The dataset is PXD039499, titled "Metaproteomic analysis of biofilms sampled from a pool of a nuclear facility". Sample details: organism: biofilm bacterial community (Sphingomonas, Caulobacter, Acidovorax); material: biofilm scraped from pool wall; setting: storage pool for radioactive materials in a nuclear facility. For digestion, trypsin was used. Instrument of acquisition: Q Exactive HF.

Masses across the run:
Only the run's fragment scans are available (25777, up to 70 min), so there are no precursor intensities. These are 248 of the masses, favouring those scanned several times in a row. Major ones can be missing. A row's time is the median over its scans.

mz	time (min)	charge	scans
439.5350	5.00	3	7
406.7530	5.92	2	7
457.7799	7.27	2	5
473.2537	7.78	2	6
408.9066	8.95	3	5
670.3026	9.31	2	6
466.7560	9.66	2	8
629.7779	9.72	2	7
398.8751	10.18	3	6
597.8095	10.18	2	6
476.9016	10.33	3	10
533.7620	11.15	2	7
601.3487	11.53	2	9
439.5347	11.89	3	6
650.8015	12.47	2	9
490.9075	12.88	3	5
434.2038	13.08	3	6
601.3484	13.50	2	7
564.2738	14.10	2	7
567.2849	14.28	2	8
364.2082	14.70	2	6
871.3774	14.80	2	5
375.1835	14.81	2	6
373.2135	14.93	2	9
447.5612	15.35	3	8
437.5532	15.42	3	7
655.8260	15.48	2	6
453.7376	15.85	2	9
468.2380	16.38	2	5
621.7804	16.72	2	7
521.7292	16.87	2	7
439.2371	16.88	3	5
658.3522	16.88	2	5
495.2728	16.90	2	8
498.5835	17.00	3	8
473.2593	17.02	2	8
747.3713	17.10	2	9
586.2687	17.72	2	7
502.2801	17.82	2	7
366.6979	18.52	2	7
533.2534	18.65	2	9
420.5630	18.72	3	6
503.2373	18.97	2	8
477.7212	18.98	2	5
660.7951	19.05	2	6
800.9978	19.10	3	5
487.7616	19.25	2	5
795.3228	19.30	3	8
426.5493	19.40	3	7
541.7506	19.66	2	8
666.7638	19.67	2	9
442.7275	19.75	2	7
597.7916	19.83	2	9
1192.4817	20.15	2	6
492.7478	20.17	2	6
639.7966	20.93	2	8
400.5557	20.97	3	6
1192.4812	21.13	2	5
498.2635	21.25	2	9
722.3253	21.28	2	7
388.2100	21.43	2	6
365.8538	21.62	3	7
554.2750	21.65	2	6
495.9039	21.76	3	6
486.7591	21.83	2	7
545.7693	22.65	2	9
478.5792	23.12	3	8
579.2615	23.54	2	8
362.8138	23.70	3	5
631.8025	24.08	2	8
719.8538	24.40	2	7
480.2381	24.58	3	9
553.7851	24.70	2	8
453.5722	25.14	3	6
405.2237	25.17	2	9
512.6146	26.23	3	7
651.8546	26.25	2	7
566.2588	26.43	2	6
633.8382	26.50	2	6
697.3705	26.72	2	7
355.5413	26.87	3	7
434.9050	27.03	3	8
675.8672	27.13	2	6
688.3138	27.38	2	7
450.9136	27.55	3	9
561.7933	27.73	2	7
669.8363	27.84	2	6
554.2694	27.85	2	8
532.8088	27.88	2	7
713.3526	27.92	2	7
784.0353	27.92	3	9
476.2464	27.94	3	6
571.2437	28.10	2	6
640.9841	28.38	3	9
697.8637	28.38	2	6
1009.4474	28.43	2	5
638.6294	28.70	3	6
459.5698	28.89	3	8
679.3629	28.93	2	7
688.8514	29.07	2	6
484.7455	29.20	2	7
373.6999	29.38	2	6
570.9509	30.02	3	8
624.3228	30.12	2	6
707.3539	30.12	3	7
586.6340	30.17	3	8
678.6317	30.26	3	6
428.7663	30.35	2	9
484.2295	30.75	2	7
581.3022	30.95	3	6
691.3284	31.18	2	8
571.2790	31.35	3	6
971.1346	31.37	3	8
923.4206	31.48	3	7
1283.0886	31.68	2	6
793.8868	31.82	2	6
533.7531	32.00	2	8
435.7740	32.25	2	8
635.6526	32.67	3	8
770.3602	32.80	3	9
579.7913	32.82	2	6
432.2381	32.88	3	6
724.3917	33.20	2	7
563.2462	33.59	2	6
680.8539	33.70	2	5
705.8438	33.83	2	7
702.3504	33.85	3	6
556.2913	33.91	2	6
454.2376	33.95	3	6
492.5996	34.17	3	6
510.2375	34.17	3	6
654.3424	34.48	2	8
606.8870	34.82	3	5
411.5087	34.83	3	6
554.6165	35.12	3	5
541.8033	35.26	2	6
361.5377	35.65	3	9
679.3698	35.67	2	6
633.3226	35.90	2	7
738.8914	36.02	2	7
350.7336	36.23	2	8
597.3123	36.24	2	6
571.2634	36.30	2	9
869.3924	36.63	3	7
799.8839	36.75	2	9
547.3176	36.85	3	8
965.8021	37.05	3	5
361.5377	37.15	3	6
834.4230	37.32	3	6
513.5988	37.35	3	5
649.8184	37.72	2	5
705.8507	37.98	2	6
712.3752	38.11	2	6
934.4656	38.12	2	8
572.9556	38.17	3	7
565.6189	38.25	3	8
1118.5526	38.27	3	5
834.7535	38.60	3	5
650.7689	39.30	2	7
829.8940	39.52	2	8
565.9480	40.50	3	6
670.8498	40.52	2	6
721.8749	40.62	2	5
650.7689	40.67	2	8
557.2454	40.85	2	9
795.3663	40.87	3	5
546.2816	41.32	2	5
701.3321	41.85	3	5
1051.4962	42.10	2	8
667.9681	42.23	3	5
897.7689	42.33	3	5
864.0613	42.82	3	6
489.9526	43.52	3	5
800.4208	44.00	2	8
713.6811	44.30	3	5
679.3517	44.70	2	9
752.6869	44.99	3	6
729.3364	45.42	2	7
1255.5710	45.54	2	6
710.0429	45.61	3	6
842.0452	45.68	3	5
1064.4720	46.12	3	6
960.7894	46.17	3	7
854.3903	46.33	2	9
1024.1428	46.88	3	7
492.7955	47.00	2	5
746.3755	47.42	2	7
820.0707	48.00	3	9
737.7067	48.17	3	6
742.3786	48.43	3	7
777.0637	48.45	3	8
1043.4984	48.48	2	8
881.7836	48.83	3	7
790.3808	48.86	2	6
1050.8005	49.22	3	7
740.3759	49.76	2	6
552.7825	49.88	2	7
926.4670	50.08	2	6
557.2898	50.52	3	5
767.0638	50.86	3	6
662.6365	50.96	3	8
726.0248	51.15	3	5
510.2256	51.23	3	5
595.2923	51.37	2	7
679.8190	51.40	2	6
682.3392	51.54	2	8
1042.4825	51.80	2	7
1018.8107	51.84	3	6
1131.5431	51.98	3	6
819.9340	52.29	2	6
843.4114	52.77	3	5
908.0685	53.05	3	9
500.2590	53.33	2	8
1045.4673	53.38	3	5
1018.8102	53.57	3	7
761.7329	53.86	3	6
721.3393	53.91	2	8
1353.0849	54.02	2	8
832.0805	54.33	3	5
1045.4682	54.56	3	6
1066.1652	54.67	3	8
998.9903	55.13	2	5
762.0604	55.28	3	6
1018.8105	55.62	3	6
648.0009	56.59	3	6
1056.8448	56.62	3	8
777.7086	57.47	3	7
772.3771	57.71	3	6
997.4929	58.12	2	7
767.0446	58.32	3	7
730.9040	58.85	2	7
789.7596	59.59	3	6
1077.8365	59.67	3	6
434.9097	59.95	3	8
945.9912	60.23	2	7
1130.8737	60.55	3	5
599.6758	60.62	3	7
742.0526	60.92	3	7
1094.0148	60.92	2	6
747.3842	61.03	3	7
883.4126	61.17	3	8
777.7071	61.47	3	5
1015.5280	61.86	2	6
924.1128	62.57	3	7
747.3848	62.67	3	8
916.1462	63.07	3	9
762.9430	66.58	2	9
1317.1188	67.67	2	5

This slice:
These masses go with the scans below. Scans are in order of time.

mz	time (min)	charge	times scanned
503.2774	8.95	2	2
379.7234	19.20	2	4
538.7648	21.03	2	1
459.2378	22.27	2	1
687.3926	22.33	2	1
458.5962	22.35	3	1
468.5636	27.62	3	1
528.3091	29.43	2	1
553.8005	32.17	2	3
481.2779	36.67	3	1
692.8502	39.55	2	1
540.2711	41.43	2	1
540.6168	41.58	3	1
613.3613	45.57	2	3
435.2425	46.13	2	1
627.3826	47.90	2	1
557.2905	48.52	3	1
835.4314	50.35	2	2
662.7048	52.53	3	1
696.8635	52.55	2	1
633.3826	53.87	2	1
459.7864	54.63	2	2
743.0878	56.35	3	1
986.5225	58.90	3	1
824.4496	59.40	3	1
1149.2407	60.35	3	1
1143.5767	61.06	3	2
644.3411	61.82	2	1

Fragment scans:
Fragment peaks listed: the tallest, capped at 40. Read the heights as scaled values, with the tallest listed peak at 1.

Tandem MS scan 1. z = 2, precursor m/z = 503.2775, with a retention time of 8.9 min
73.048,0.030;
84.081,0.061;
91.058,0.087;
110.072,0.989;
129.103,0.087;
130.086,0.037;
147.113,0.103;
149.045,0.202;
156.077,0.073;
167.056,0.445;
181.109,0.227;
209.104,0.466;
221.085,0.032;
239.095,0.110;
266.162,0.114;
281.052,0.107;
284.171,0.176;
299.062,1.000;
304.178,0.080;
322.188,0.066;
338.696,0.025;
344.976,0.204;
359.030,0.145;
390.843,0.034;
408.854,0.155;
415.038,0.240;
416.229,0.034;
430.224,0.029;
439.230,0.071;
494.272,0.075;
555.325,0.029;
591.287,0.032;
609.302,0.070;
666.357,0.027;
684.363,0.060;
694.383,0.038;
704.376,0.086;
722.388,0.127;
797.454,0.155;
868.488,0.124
Putative peptide: HAIEGTLHK - confident, 99%
Matched peaks: {"immonium K-NH3": 84.081, "immonium H": 110.072, "y1-H2O": 129.103, "y1-NH3": 130.086, "y1": 147.113, "a2": 181.109, "b2": 209.104, "y2-H2O": 266.162, "y2": 284.171, "b3-H2O": 304.178, "b3": 322.188, "b8²⁺": 430.224, "parent-H2O²⁺": 494.272, "y5": 555.325, "b6-H2O": 591.287, "b6": 609.302, "y6-H2O": 666.357, "y6": 684.363, "b7-H2O": 704.376, "b7": 722.388, "y7": 797.454, "y8": 868.488}

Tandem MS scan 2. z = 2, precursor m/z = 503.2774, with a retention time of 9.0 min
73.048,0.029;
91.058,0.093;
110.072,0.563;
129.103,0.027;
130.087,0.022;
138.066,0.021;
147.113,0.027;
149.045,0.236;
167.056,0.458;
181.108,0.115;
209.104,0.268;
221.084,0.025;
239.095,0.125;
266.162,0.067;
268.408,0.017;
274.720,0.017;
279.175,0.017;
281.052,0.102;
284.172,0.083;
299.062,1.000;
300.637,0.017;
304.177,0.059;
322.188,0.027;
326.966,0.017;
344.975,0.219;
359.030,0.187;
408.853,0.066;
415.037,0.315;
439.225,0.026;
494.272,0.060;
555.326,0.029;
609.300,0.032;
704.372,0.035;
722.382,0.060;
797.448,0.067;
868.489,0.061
Same precursor as scan 1 and at about the same time. The peaks in common include that scan's b3, b6, b7, y1, y2, y5, y7 and y8.
Putative peptide: HAIEGTLHK - confident, 99%
Matched peaks: {"immonium H": 110.072, "y1-H2O": 129.103, "y1-NH3": 130.087, "y1": 147.113, "a2": 181.108, "b2": 209.104, "y2-H2O": 266.162, "y2": 284.172, "b3-H2O": 304.177, "b3": 322.188, "parent-H2O²⁺": 494.272, "y5": 555.326, "b6": 609.300, "b7-H2O": 704.372, "b7": 722.382, "y7": 797.448, "y8": 868.489}

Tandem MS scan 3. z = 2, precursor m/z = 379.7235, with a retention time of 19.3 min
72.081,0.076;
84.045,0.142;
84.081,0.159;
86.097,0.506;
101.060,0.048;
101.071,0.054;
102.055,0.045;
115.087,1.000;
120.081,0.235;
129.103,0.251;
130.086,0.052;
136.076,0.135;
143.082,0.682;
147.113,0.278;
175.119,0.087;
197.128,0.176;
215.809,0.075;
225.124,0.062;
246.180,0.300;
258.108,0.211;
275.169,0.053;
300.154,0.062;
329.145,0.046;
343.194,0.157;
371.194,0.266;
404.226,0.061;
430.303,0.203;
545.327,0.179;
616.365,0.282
Putative peptide: AAADALVK - fairly confident, 90%
Matched peaks: {"immonium V": 72.081, "immonium K-NH3": 84.081, "immonium L/I": 86.097, "a2": 115.087, "y1-H2O": 129.103, "y1-NH3": 130.086, "b2": 143.082, "y1": 147.113, "y2": 246.180, "int AAD": 258.108, "int DAL": 300.154, "b4": 329.145, "int ADAL": 371.194, "y4": 430.303, "y5": 545.327, "y6": 616.365}

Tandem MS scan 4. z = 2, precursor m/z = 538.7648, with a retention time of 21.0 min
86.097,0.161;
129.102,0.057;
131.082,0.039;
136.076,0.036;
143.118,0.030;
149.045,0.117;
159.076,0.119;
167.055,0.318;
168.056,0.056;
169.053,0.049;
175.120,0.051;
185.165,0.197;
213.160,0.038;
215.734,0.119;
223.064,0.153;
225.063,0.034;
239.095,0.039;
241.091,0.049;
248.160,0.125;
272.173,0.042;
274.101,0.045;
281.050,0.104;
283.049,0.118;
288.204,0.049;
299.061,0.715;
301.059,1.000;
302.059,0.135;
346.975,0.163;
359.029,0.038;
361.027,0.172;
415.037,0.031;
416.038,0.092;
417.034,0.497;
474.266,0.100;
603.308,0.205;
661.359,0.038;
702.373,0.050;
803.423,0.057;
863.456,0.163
Putative peptide: TGDTVEGEIR - confident, 99%
Matched peaks: {"immonium L/I": 86.097, "a2": 131.082, "b2": 159.076, "y1": 175.120, "b3": 274.101, "y2": 288.204, "y4": 474.266, "y5": 603.308, "y6": 702.373, "y7": 803.423}

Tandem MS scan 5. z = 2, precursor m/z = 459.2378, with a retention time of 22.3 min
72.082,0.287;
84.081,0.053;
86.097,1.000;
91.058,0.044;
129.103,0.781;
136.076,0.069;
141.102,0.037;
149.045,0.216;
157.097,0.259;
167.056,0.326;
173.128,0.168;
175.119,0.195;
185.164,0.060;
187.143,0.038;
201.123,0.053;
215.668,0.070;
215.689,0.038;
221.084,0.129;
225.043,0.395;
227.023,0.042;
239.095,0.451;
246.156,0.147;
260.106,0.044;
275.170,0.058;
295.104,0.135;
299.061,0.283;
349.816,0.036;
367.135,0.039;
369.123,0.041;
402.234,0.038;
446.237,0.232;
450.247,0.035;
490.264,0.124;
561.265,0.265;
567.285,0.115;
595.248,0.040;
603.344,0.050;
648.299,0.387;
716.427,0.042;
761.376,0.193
Putative peptide: GVLSDAEAR - confident, 99%
Matched peaks: {"immonium V": 72.082, "immonium L/I": 86.097, "a2": 129.103, "b2": 157.097, "int LS-CO": 173.128, "y1": 175.119, "int LS": 201.123, "y2": 246.156, "y4": 446.237, "y5": 561.265, "y6": 648.299, "y7": 761.376}
Probably co-isolated: KGLSNSALITNAGK (3+, m/z 458.60): y3 275.170, y5 490.264, y6 603.344, y7 716.427

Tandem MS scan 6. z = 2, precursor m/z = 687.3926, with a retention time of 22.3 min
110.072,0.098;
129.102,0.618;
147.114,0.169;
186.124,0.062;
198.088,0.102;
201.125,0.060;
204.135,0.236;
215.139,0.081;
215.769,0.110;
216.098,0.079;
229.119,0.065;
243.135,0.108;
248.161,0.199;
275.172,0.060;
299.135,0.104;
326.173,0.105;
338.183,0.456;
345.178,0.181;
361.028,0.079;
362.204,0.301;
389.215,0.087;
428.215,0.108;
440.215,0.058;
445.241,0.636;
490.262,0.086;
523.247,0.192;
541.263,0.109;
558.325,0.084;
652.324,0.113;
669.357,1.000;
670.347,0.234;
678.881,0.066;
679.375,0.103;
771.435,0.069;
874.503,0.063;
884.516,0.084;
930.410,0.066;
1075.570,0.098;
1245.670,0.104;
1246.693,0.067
Putative peptide: KGLSNSALITNAGK - confident, 99%
Matched peaks: {"y1-H2O": 129.102, "y1": 147.114, "b2": 186.124, "y2": 204.135, "y3": 275.172, "y4": 389.215, "y5": 490.262, "parent-NH3²⁺": 678.881, "b8": 771.435, "y9": 874.503, "b9": 884.516, "y11": 1075.570, "y13": 1245.670}

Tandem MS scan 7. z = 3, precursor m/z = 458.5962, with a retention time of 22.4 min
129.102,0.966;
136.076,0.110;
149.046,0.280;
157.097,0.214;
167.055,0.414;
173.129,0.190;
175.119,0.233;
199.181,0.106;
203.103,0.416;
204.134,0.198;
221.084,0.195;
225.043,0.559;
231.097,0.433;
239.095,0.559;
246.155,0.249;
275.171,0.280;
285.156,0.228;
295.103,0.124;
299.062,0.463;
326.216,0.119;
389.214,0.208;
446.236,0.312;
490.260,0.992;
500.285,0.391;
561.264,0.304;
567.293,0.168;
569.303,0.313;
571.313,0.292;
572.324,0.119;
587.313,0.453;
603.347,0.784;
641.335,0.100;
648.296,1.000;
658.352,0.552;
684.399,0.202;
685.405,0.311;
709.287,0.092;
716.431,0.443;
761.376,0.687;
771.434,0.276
The same neutral mass as scan 6, in a different charge state and at about the same time. Recurring here: scan 6's b8, y2, y3, y4 and y5.
Putative peptide: KGLSNSALITNAGK - confident, 99%
Matched peaks: {"y1-H2O": 129.102, "y2": 204.134, "y3": 275.171, "b6-H2O²⁺": 285.156, "y4": 389.214, "y5": 490.260, "b5": 500.285, "b6-H2O": 569.303, "b6": 587.313, "y6": 603.347, "b7": 658.352, "y7": 716.431, "b8": 771.434}

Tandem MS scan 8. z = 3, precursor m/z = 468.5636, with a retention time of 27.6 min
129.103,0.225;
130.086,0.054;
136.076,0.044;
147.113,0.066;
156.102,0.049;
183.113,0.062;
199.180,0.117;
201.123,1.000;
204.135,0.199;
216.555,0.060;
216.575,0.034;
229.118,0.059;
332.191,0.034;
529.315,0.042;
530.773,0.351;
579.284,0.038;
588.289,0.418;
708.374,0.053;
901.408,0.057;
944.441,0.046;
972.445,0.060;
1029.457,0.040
Putative peptide: DLDGLREDASGAGK - fairly confident, 90%
Matched peaks: {"y1-H2O": 129.103, "y1-NH3": 130.086, "y1": 147.113, "a2": 201.123, "y2": 204.135, "b2": 229.118, "y4": 332.191, "y11²⁺": 530.773, "y12-H2O²⁺": 579.284, "y12²⁺": 588.289}

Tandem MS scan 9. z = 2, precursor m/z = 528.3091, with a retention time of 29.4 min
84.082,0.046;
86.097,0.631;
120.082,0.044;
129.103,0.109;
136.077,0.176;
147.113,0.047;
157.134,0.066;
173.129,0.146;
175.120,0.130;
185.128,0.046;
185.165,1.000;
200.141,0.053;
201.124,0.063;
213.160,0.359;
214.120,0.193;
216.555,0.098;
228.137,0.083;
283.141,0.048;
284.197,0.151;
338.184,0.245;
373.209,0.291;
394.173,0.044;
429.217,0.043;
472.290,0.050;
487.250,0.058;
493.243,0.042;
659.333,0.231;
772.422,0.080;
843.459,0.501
Putative peptide: VIALTANPEK - confident, 99%
Matched peaks: {"immonium K-NH3": 84.082, "immonium L/I": 86.097, "y1-H2O": 129.103, "y1": 147.113, "int IA-CO": 157.134, "int IA": 185.128, "a2": 185.165, "b2": 213.160, "int ANP": 283.141, "b3": 284.197, "y3": 373.209, "y4": 487.250, "y6": 659.333, "y7": 772.422, "y8": 843.459}

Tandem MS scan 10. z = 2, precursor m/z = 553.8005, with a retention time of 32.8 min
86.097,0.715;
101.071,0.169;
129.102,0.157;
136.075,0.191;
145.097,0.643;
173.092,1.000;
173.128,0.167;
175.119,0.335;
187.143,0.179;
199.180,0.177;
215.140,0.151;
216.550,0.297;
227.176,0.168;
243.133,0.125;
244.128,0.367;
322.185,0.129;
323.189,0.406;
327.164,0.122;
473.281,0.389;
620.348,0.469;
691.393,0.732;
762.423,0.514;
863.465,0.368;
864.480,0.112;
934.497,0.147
Putative peptide: TAATAAFGAVAR - confident, 99%
Matched peaks: {"a2": 145.097, "b2": 173.092, "y1": 175.119, "b3": 244.128, "b4-H2O": 327.164, "y5": 473.281, "y6": 620.348, "y7": 691.393, "y8": 762.423, "y9": 863.465, "y10": 934.497}

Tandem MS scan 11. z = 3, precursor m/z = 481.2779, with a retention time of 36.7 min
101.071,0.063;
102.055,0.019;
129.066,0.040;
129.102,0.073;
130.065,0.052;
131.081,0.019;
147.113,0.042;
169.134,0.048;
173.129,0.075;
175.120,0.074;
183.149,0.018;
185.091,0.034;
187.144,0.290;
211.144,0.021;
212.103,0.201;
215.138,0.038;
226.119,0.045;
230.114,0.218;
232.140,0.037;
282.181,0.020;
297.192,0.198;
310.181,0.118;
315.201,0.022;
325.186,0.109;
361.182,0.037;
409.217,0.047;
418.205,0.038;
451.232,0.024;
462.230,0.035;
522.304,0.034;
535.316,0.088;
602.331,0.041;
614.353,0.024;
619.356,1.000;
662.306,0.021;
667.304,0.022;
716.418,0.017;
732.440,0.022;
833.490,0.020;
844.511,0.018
Putative peptide: TLSAPQKDIDILK - leaning, 65%
Matched peaks: {"immonium Q": 101.071, "y1-H2O": 129.102, "y1": 147.113, "y3²⁺": 187.144, "b2": 215.138, "y9²⁺": 535.316, "y11²⁺": 614.353, "y6": 716.418, "y7": 844.511}

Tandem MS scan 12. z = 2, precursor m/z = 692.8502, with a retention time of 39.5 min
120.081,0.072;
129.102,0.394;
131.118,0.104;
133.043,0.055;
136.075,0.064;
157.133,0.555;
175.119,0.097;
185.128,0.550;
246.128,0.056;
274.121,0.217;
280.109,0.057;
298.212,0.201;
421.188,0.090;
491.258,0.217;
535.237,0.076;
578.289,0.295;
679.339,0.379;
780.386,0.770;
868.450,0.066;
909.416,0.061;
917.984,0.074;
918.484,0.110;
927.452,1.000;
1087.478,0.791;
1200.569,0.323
Putative peptide: AIIC(cam)FTTSGSTAR - confident, 99%
Matched peaks: {"immonium F": 120.081, "immonium C(cam)": 133.043, "a2": 157.133, "y1": 175.119, "b2": 185.128, "int IC(cam)-CO": 246.128, "int IC(cam)": 274.121, "b3": 298.212, "int IC(cam)F": 421.188, "y5": 491.258, "y10-H2O²⁺": 535.237, "y6": 578.289, "y7": 679.339, "y8": 780.386, "y9": 927.452, "y10": 1087.478, "y11": 1200.569}

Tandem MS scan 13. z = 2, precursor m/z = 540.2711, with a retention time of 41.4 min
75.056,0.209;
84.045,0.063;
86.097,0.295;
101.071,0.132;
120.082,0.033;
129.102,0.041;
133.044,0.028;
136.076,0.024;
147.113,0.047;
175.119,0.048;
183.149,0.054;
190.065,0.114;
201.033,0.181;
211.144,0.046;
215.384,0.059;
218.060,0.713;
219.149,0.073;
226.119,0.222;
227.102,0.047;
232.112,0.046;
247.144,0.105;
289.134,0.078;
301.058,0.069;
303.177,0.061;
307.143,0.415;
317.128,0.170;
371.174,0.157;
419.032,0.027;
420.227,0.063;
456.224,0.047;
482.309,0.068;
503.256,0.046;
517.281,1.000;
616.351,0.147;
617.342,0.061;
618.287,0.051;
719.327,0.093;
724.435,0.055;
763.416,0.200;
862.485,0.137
Putative peptide: GC(cam)VFVPLC(cam)K - confident, 99%
Matched peaks: {"immonium L/I": 86.097, "immonium F": 120.082, "y1-H2O": 129.102, "immonium C(cam)": 133.044, "y1": 147.113, "int PL-CO": 183.149, "a2": 190.065, "int PL": 211.144, "b2": 218.060, "int VF-CO": 219.149, "int VF": 247.144, "a3": 289.134, "y2": 307.143, "b3": 317.128, "int PLC(cam)": 371.174, "y3": 420.227, "y4": 517.281, "y5": 616.351, "y6": 763.416, "y7": 862.485}

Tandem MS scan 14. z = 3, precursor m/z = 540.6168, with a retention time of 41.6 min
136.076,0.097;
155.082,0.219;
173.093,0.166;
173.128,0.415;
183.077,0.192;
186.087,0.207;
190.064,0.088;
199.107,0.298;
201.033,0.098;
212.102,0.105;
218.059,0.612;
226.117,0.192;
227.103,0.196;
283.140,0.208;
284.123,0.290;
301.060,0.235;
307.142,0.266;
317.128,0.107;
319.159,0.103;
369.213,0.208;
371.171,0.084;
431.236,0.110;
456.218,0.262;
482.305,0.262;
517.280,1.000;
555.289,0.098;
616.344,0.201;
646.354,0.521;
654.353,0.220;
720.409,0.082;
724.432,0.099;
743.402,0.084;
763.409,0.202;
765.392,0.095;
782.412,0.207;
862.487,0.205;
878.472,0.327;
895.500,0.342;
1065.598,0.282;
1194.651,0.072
Putative peptide: EAGAPEGILQVVHGDK - confident, 99%
Matched peaks: {"a2": 173.093, "b2-H2O": 183.077, "int GAP": 226.117, "int PEG": 284.123, "y3": 319.159, "y4": 456.218, "y5": 555.289, "y12²⁺": 646.354, "y6": 654.353, "y7-NH3": 765.392, "y7": 782.412, "y8-NH3": 878.472, "y8": 895.500, "y10": 1065.598, "y11": 1194.651}
Probably co-isolated: GC(cam)VFVPLC(cam)K (2+, m/z 540.27): b2 218.059, y2 307.142, b3 317.128, y4 517.280, y5 616.344, y6 763.409, y7 862.487

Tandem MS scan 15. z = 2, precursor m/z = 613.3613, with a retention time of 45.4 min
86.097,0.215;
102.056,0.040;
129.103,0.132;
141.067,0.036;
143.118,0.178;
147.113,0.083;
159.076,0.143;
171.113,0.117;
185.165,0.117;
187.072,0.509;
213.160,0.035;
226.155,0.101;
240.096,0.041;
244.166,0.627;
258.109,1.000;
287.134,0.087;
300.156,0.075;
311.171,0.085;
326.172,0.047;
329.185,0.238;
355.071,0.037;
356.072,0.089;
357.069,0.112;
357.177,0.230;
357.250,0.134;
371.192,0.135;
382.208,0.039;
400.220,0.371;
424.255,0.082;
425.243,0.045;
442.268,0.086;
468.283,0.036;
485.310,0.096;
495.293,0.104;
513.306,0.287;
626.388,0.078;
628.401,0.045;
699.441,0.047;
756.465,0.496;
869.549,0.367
Putative peptide: GEAVLGASAIIPK - confident, 99%
Matched peaks: {"immonium L/I": 86.097, "immonium E": 102.056, "y1-H2O": 129.103, "int AV-CO": 143.118, "y1": 147.113, "a2": 159.076, "int AV": 171.113, "int VL-CO": 185.165, "b2": 187.072, "int VL": 213.160, "y2-H2O": 226.155, "b3-H2O": 240.096, "y2": 244.166, "b3": 258.109, "int GASA": 287.134, "int EAV": 300.156, "a4": 329.185, "b4": 357.177, "y3": 357.250, "y6": 628.401, "y7": 699.441, "y8": 756.465, "y9": 869.549}

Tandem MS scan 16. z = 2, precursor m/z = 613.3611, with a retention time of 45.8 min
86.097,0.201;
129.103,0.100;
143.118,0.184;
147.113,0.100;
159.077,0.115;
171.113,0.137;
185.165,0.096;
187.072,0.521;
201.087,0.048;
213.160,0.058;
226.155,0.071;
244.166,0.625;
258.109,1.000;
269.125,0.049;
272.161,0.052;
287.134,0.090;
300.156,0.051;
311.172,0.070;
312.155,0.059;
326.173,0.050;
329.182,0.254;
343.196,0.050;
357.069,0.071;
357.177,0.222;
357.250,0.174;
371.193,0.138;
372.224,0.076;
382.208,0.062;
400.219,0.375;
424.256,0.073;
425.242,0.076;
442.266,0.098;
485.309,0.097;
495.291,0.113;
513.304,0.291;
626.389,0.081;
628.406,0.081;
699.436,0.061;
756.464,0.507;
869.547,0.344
The same precursor as scan 15 and at about the same time. Recurring here: that scan's b4, y1, y2, y3, y6, y7, y8 and y9.
Putative peptide: GEAVLGASAIIPK - confident, 99%
Matched peaks: {"immonium L/I": 86.097, "y1-H2O": 129.103, "int AV-CO": 143.118, "y1": 147.113, "a2": 159.077, "int AV": 171.113, "int VL-CO": 185.165, "b2": 187.072, "int EA": 201.087, "int VL": 213.160, "y2-H2O": 226.155, "y2": 244.166, "b3": 258.109, "int SAI": 272.161, "int GASA": 287.134, "int EAV": 300.156, "a4": 329.182, "int ASAI": 343.196, "b4": 357.177, "y3": 357.250, "y6": 628.406, "y7": 699.436, "y8": 756.464, "y9": 869.547}

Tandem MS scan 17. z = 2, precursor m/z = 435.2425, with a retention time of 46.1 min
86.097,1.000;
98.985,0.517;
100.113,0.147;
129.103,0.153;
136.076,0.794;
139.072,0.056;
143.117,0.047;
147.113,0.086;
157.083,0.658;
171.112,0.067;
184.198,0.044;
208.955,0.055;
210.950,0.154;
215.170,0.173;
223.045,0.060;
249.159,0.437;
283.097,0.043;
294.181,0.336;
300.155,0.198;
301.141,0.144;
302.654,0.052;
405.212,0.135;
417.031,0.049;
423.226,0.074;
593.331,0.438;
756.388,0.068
Putative peptide: LYGLEFK - confident, 99%
Matched peaks: {"immonium L/I": 86.097, "y1-H2O": 129.103, "immonium Y": 136.076, "int GL-CO": 143.117, "y1": 147.113, "int GL": 171.112, "a2": 249.159, "y2": 294.181, "int GLE": 300.155, "y3-H2O": 405.212, "y3": 423.226, "y5": 593.331, "y6": 756.388}

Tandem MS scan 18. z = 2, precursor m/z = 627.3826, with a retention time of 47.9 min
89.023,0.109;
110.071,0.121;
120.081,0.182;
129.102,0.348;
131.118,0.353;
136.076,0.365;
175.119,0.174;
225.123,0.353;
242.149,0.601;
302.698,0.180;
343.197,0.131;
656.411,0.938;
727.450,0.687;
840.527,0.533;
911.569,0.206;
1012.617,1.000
Putative peptide: LQTALAPLGITR - confident, 99%
Matched peaks: {"y1": 175.119, "b2-NH3": 225.123, "b2": 242.149, "b3": 343.197, "y6": 656.411, "y7": 727.450, "y8": 840.527, "y9": 911.569, "y10": 1012.617}

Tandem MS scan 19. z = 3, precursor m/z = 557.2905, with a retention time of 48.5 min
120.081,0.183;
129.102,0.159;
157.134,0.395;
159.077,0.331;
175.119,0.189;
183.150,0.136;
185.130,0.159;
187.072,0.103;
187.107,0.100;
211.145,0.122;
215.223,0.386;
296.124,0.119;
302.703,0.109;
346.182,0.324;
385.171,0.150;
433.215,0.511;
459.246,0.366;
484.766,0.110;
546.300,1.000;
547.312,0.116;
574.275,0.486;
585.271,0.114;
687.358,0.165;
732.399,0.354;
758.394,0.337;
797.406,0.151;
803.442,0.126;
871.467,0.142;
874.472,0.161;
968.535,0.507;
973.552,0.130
Putative peptide: ETTAADLPLAIDHFR - confident, 99%
Matched peaks: {"immonium F": 120.081, "y1": 175.119, "b4-H2O": 385.171, "y3": 459.246, "y8²⁺": 484.766, "y4": 574.275, "y5": 687.358, "y6": 758.394, "y8": 968.535}
Probably co-isolated: AINGNDIVAASVLSGNR (3+, m/z 557.63): b2 185.130, y3 346.182, y4 433.215, y5 546.300, y7 732.399, y8 803.442, y9 874.472

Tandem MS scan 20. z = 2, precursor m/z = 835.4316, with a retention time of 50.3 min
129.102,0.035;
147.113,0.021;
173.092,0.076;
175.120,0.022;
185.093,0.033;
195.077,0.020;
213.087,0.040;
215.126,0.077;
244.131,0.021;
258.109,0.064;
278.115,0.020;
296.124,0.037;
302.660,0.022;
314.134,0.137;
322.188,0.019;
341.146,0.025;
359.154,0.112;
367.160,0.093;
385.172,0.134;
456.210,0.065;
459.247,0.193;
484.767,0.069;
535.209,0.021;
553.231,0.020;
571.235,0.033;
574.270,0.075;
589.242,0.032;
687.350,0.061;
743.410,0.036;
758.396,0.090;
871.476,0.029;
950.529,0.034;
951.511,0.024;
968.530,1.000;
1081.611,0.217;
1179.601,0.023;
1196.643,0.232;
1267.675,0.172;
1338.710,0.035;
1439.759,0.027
The same neutral mass as scan 19, at another charge, but 2 min later. The peaks in common include that scan's y1, y3, y4, y5, y6, y8 and y8²⁺.
Putative peptide: ETTAADLPLAIDHFR - confident, 99%
Matched peaks: {"int TA": 173.092, "y1": 175.120, "b2-H2O": 213.087, "int AAD": 258.109, "b3-H2O": 314.134, "y2": 322.188, "int TAAD": 359.154, "b4-H2O": 385.172, "b5-H2O": 456.210, "y3": 459.247, "y8²⁺": 484.767, "b6-H2O": 571.235, "y4": 574.270, "b6": 589.242, "y5": 687.350, "y6": 758.396, "y7": 871.476, "y8-H2O": 950.529, "y8-NH3": 951.511, "y8": 968.530, "y9": 1081.611, "y10-NH3": 1179.601, "y10": 1196.643, "y11": 1267.675, "y12": 1338.710, "y13": 1439.759}

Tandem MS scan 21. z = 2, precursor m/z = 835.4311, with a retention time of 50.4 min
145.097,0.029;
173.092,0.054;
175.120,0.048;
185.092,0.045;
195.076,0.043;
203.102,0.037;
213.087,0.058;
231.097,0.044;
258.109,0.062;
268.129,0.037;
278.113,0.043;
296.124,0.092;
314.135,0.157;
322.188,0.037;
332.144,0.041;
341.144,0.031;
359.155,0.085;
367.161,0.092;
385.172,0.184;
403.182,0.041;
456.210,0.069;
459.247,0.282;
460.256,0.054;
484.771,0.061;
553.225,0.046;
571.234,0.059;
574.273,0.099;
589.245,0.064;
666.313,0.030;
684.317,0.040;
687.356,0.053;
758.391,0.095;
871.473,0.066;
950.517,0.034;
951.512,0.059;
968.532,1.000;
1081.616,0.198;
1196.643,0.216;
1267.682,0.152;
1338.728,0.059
The same precursor as scan 20 and at about the same time. Shared peaks include that scan's y6, y7, y8, y8²⁺, y9, y10, y11 and y12.
Putative peptide: ETTAADLPLAIDHFR - confident, 99%
Matched peaks: {"int TA-CO": 145.097, "int TA": 173.092, "y1": 175.120, "a2": 203.102, "b2-H2O": 213.087, "b2": 231.097, "int AAD": 258.109, "b3-H2O": 314.135, "y2": 322.188, "b3": 332.144, "int TAAD": 359.155, "b4-H2O": 385.172, "b4": 403.182, "b5-H2O": 456.210, "y3": 459.247, "y8²⁺": 484.771, "b6-H2O": 571.234, "y4": 574.273, "b6": 589.245, "b7-H2O": 684.317, "y5": 687.356, "y6": 758.391, "y7": 871.473, "y8-H2O": 950.517, "y8-NH3": 951.512, "y8": 968.532, "y9": 1081.616, "y10": 1196.643, "y11": 1267.682, "y12": 1338.728}

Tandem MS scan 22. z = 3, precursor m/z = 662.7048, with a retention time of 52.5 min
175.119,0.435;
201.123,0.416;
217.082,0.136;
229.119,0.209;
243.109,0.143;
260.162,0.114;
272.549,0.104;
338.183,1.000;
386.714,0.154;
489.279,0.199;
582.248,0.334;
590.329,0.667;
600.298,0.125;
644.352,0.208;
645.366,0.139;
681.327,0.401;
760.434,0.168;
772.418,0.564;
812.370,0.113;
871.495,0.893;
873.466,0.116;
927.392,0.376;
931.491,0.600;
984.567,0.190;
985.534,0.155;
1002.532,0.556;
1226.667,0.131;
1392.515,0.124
Putative peptide: KLSDTVQVIAGNVATAAATR - fairly confident, 90%
Matched peaks: {"y1": 175.119, "int LS": 201.123, "int DT": 217.082, "int AGN": 243.109, "b7²⁺": 386.714, "y5": 489.279, "y6": 590.329, "b6": 644.352, "y8": 760.434, "b7": 772.418, "b8": 871.495, "y10": 931.491, "b9": 984.567, "y11": 1002.532, "b12": 1226.667}

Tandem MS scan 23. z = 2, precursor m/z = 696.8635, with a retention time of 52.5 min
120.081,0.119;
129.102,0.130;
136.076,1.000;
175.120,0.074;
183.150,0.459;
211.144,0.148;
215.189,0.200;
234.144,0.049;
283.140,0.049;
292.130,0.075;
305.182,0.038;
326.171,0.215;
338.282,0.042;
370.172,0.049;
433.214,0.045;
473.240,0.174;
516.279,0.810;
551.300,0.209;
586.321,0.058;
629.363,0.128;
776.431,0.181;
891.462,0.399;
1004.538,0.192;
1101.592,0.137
Putative peptide: GAYPIDFIPNASK - confident, 99%
Matched peaks: {"immonium F": 120.081, "y1-H2O": 129.102, "immonium Y": 136.076, "int PI-CO": 183.150, "int PI": 211.144, "y2": 234.144, "int PNA": 283.140, "b3": 292.130, "y3": 305.182, "int PID": 326.171, "int PNAS": 370.172, "int PIDF": 473.240, "y5": 516.279, "y10²⁺": 551.300, "int PIDFI": 586.321, "y6": 629.363, "y7": 776.431, "y8": 891.462, "y9": 1004.538, "y10": 1101.592}

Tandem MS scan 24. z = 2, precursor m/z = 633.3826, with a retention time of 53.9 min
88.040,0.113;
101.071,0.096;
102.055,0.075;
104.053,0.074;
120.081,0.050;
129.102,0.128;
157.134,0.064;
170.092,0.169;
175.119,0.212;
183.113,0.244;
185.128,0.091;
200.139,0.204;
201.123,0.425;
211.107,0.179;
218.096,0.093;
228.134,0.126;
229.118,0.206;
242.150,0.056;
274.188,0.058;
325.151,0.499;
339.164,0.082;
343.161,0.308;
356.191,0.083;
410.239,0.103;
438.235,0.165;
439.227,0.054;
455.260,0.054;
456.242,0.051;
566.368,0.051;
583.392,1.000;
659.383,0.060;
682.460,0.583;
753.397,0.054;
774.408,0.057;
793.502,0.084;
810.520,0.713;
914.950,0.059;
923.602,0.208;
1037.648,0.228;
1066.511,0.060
Putative peptide: EVNLQVPLVVR - confident, 99%
Matched peaks: {"immonium Q": 101.071, "a1": 102.055, "y1": 175.119, "int NL-CO": 200.139, "a2": 201.123, "b2-H2O": 211.107, "int NL": 228.134, "b2": 229.118, "int LQ": 242.150, "y2": 274.188, "b3-H2O": 325.151, "b3": 343.161, "int NLQ": 356.191, "b4-H2O": 438.235, "int VNLQ": 455.260, "b4": 456.242, "y5-NH3": 566.368, "y5": 583.392, "y6": 682.460, "y7": 810.520, "y8": 923.602, "y9": 1037.648}

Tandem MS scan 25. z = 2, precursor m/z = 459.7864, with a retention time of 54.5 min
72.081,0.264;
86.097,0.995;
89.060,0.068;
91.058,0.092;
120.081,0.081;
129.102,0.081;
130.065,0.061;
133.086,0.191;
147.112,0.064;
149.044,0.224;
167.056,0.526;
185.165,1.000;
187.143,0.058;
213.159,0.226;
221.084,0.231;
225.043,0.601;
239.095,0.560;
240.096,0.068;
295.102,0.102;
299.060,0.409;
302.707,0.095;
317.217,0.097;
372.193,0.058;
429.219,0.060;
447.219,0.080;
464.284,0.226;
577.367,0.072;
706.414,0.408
Putative peptide: LVELFGIK - confident, 99%
Matched peaks: {"immonium V": 72.081, "immonium L/I": 86.097, "immonium F": 120.081, "y1-H2O": 129.102, "y1": 147.112, "a2": 185.165, "b2": 213.159, "y3": 317.217, "int ELFG": 447.219, "y4": 464.284, "y5": 577.367, "y6": 706.414}

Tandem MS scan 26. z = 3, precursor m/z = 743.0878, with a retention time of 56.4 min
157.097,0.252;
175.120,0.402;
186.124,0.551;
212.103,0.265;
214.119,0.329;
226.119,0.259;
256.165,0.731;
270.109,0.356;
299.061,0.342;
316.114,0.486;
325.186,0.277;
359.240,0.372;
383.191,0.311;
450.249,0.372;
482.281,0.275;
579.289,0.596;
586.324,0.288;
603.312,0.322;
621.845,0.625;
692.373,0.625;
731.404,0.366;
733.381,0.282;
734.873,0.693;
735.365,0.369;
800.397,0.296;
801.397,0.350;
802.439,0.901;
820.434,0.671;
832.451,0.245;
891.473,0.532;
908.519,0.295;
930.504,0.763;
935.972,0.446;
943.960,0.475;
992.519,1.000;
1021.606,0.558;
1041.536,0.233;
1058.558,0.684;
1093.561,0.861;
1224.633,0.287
Putative peptide: unidentified

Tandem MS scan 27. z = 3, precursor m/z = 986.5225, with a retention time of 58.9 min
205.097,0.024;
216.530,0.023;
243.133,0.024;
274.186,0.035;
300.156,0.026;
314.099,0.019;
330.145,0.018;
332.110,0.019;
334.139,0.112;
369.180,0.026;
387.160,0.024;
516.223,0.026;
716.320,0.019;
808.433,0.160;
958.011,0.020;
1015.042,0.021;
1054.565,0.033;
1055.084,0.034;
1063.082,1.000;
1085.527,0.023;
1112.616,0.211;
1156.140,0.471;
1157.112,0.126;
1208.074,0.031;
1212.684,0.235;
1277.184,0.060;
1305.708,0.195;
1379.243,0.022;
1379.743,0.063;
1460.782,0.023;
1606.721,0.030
Putative peptide: EAFGELSVPLLADRPFFHELTLTGAAR - fairly confident, 90%
Matched peaks: {"int FG": 205.097, "int EL": 243.133, "int GEL": 300.156, "b3-H2O": 330.145, "int FGE": 334.139, "b4-H2O": 387.160, "b7-H2O": 716.320, "y14²⁺": 808.433, "y17²⁺": 958.011, "y19-NH3²⁺": 1054.565, "y19²⁺": 1063.082, "y20²⁺": 1112.616, "y21²⁺": 1156.140, "y22²⁺": 1212.684, "y23²⁺": 1277.184, "y24²⁺": 1305.708, "y25²⁺": 1379.243, "y25²⁺ 13C": 1379.743}

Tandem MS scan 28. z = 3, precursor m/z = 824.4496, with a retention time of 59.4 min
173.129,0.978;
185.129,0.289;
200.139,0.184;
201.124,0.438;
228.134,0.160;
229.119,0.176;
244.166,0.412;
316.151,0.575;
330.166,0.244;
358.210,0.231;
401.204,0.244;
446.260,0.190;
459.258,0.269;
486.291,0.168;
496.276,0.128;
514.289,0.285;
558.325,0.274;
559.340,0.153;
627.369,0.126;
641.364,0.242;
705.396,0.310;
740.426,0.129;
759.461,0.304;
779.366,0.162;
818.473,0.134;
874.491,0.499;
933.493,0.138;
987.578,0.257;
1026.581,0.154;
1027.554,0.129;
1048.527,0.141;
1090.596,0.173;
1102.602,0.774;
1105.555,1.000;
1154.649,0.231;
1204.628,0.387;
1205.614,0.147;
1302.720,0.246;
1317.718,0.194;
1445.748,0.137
Putative peptide: ALTDLIGDKVQLVGDDLFVTNPK - confident, 99%
Matched peaks: {"int VT-CO": 173.129, "b2": 185.129, "int VQ-CO": 200.139, "int VT": 201.124, "int VQ": 228.134, "int DL": 229.119, "y2": 244.166, "int LTD": 330.166, "y3": 358.210, "b4": 401.204, "y4": 459.258, "a5": 486.291, "b5-H2O": 496.276, "b5": 514.289, "y5": 558.325, "b6": 627.369, "y6": 705.396, "y7": 818.473, "y8": 933.493, "b10": 1026.581, "y19-NH3²⁺": 1027.554, "y9": 1048.527, "y10": 1105.555, "b11": 1154.649, "y11": 1204.628, "y12": 1317.718, "y13": 1445.748}

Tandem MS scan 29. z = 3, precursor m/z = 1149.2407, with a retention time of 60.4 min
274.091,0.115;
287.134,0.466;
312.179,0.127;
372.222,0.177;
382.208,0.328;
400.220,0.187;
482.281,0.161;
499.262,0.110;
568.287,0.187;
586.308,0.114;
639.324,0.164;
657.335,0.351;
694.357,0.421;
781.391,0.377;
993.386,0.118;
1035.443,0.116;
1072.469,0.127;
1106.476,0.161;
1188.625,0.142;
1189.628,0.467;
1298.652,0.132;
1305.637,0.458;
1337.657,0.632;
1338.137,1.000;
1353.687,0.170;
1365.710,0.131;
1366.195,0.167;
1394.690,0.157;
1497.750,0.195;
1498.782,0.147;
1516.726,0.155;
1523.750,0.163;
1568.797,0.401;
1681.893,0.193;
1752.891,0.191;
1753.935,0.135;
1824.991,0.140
Putative peptide: SAAGIWALPDGEAM(ox)YAAALAQATTTTLSPDAVHR at M+2 - fairly confident, 85%; else SAAGIWALP(ox)DGEAMYAAALAQATTTTLSPDAVHR at M+2 - doubtful, 5%
Matched peaks for the first candidate: {"b4": 287.134, "y2": 312.179, "a5": 372.222, "b5-H2O": 382.208, "b5": 400.220, "y4": 482.281, "b6-H2O": 568.287, "b6": 586.308, "b7-H2O": 639.324, "b7": 657.335, "y6": 694.357, "y7": 781.391, "y12": 1298.652, "y26-CH4SO²⁺": 1305.637, "y26²⁺": 1337.657, "y14": 1497.750, "y15": 1568.797, "y16": 1681.893, "y17": 1752.891}

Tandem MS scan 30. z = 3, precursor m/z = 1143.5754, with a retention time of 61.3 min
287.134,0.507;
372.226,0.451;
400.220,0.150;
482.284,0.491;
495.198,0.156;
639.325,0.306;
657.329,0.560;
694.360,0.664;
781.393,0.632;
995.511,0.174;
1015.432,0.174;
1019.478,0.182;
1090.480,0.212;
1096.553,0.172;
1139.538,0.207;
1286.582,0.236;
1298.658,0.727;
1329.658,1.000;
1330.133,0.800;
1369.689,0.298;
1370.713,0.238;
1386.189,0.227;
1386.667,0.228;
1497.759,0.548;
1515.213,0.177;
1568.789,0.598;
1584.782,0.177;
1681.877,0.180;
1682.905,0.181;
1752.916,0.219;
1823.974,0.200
Putative peptide: SAAGIWALPDGEAMYAAALAQATTTTLSPDAVHR at M+1 - fairly confident, 90%
Matched peaks: {"b4": 287.134, "a5": 372.226, "b5": 400.220, "y4": 482.284, "b7-H2O": 639.325, "b7": 657.329, "y6": 694.360, "y7": 781.393, "y9": 995.511, "y10": 1096.553, "y12": 1298.658, "y26²⁺": 1329.658, "y13": 1369.689, "y27²⁺": 1386.189, "y14": 1497.759, "y15": 1568.789, "y16": 1681.877, "y17": 1752.916, "y18": 1823.974}

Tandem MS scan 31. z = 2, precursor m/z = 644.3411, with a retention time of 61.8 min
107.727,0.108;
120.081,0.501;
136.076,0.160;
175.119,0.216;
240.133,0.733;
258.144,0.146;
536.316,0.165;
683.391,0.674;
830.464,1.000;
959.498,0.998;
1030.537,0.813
Putative peptide: GSLAEFFTFLR - confident, 99%
Matched peaks: {"immonium F": 120.081, "y1": 175.119, "b3-H2O": 240.133, "b3": 258.144, "y4": 536.316, "y5": 683.391, "y6": 830.464, "y7": 959.498, "y8": 1030.537}

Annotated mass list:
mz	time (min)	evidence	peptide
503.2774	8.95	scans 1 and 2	HAIEGTLHK
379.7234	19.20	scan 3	AAADALVK
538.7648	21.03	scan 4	TGDTVEGEIR
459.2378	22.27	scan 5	GVLSDAEAR
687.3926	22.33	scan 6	KGLSNSALITNAGK
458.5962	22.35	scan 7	KGLSNSALITNAGK
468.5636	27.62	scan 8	DLDGLREDASGAGK
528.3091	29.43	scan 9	VIALTANPEK
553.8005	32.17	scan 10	TAATAAFGAVAR
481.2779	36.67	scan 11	TLSAPQKDIDILK (uncertain)
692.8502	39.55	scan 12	AIIC(cam)FTTSGSTAR
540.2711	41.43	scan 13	GC(cam)VFVPLC(cam)K
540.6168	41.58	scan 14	EAGAPEGILQVVHGDK
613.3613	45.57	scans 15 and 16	GEAVLGASAIIPK
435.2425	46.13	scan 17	LYGLEFK
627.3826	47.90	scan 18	LQTALAPLGITR
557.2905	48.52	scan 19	ETTAADLPLAIDHFR
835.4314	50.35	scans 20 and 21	ETTAADLPLAIDHFR
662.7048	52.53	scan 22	KLSDTVQVIAGNVATAAATR
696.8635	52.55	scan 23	GAYPIDFIPNASK
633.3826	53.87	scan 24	EVNLQVPLVVR
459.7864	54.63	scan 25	LVELFGIK
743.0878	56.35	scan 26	not assigned
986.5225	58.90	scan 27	EAFGELSVPLLADRPFFHELTLTGAAR
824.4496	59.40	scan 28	ALTDLIGDKVQLVGDDLFVTNPK
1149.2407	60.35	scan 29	SAAGIWALPDGEAM(ox)YAAALAQATTTTLSPDAVHR at M+2 (site uncertain)
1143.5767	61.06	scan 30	SAAGIWALPDGEAMYAAALAQATTTTLSPDAVHR at M+1
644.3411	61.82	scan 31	GSLAEFFTFLR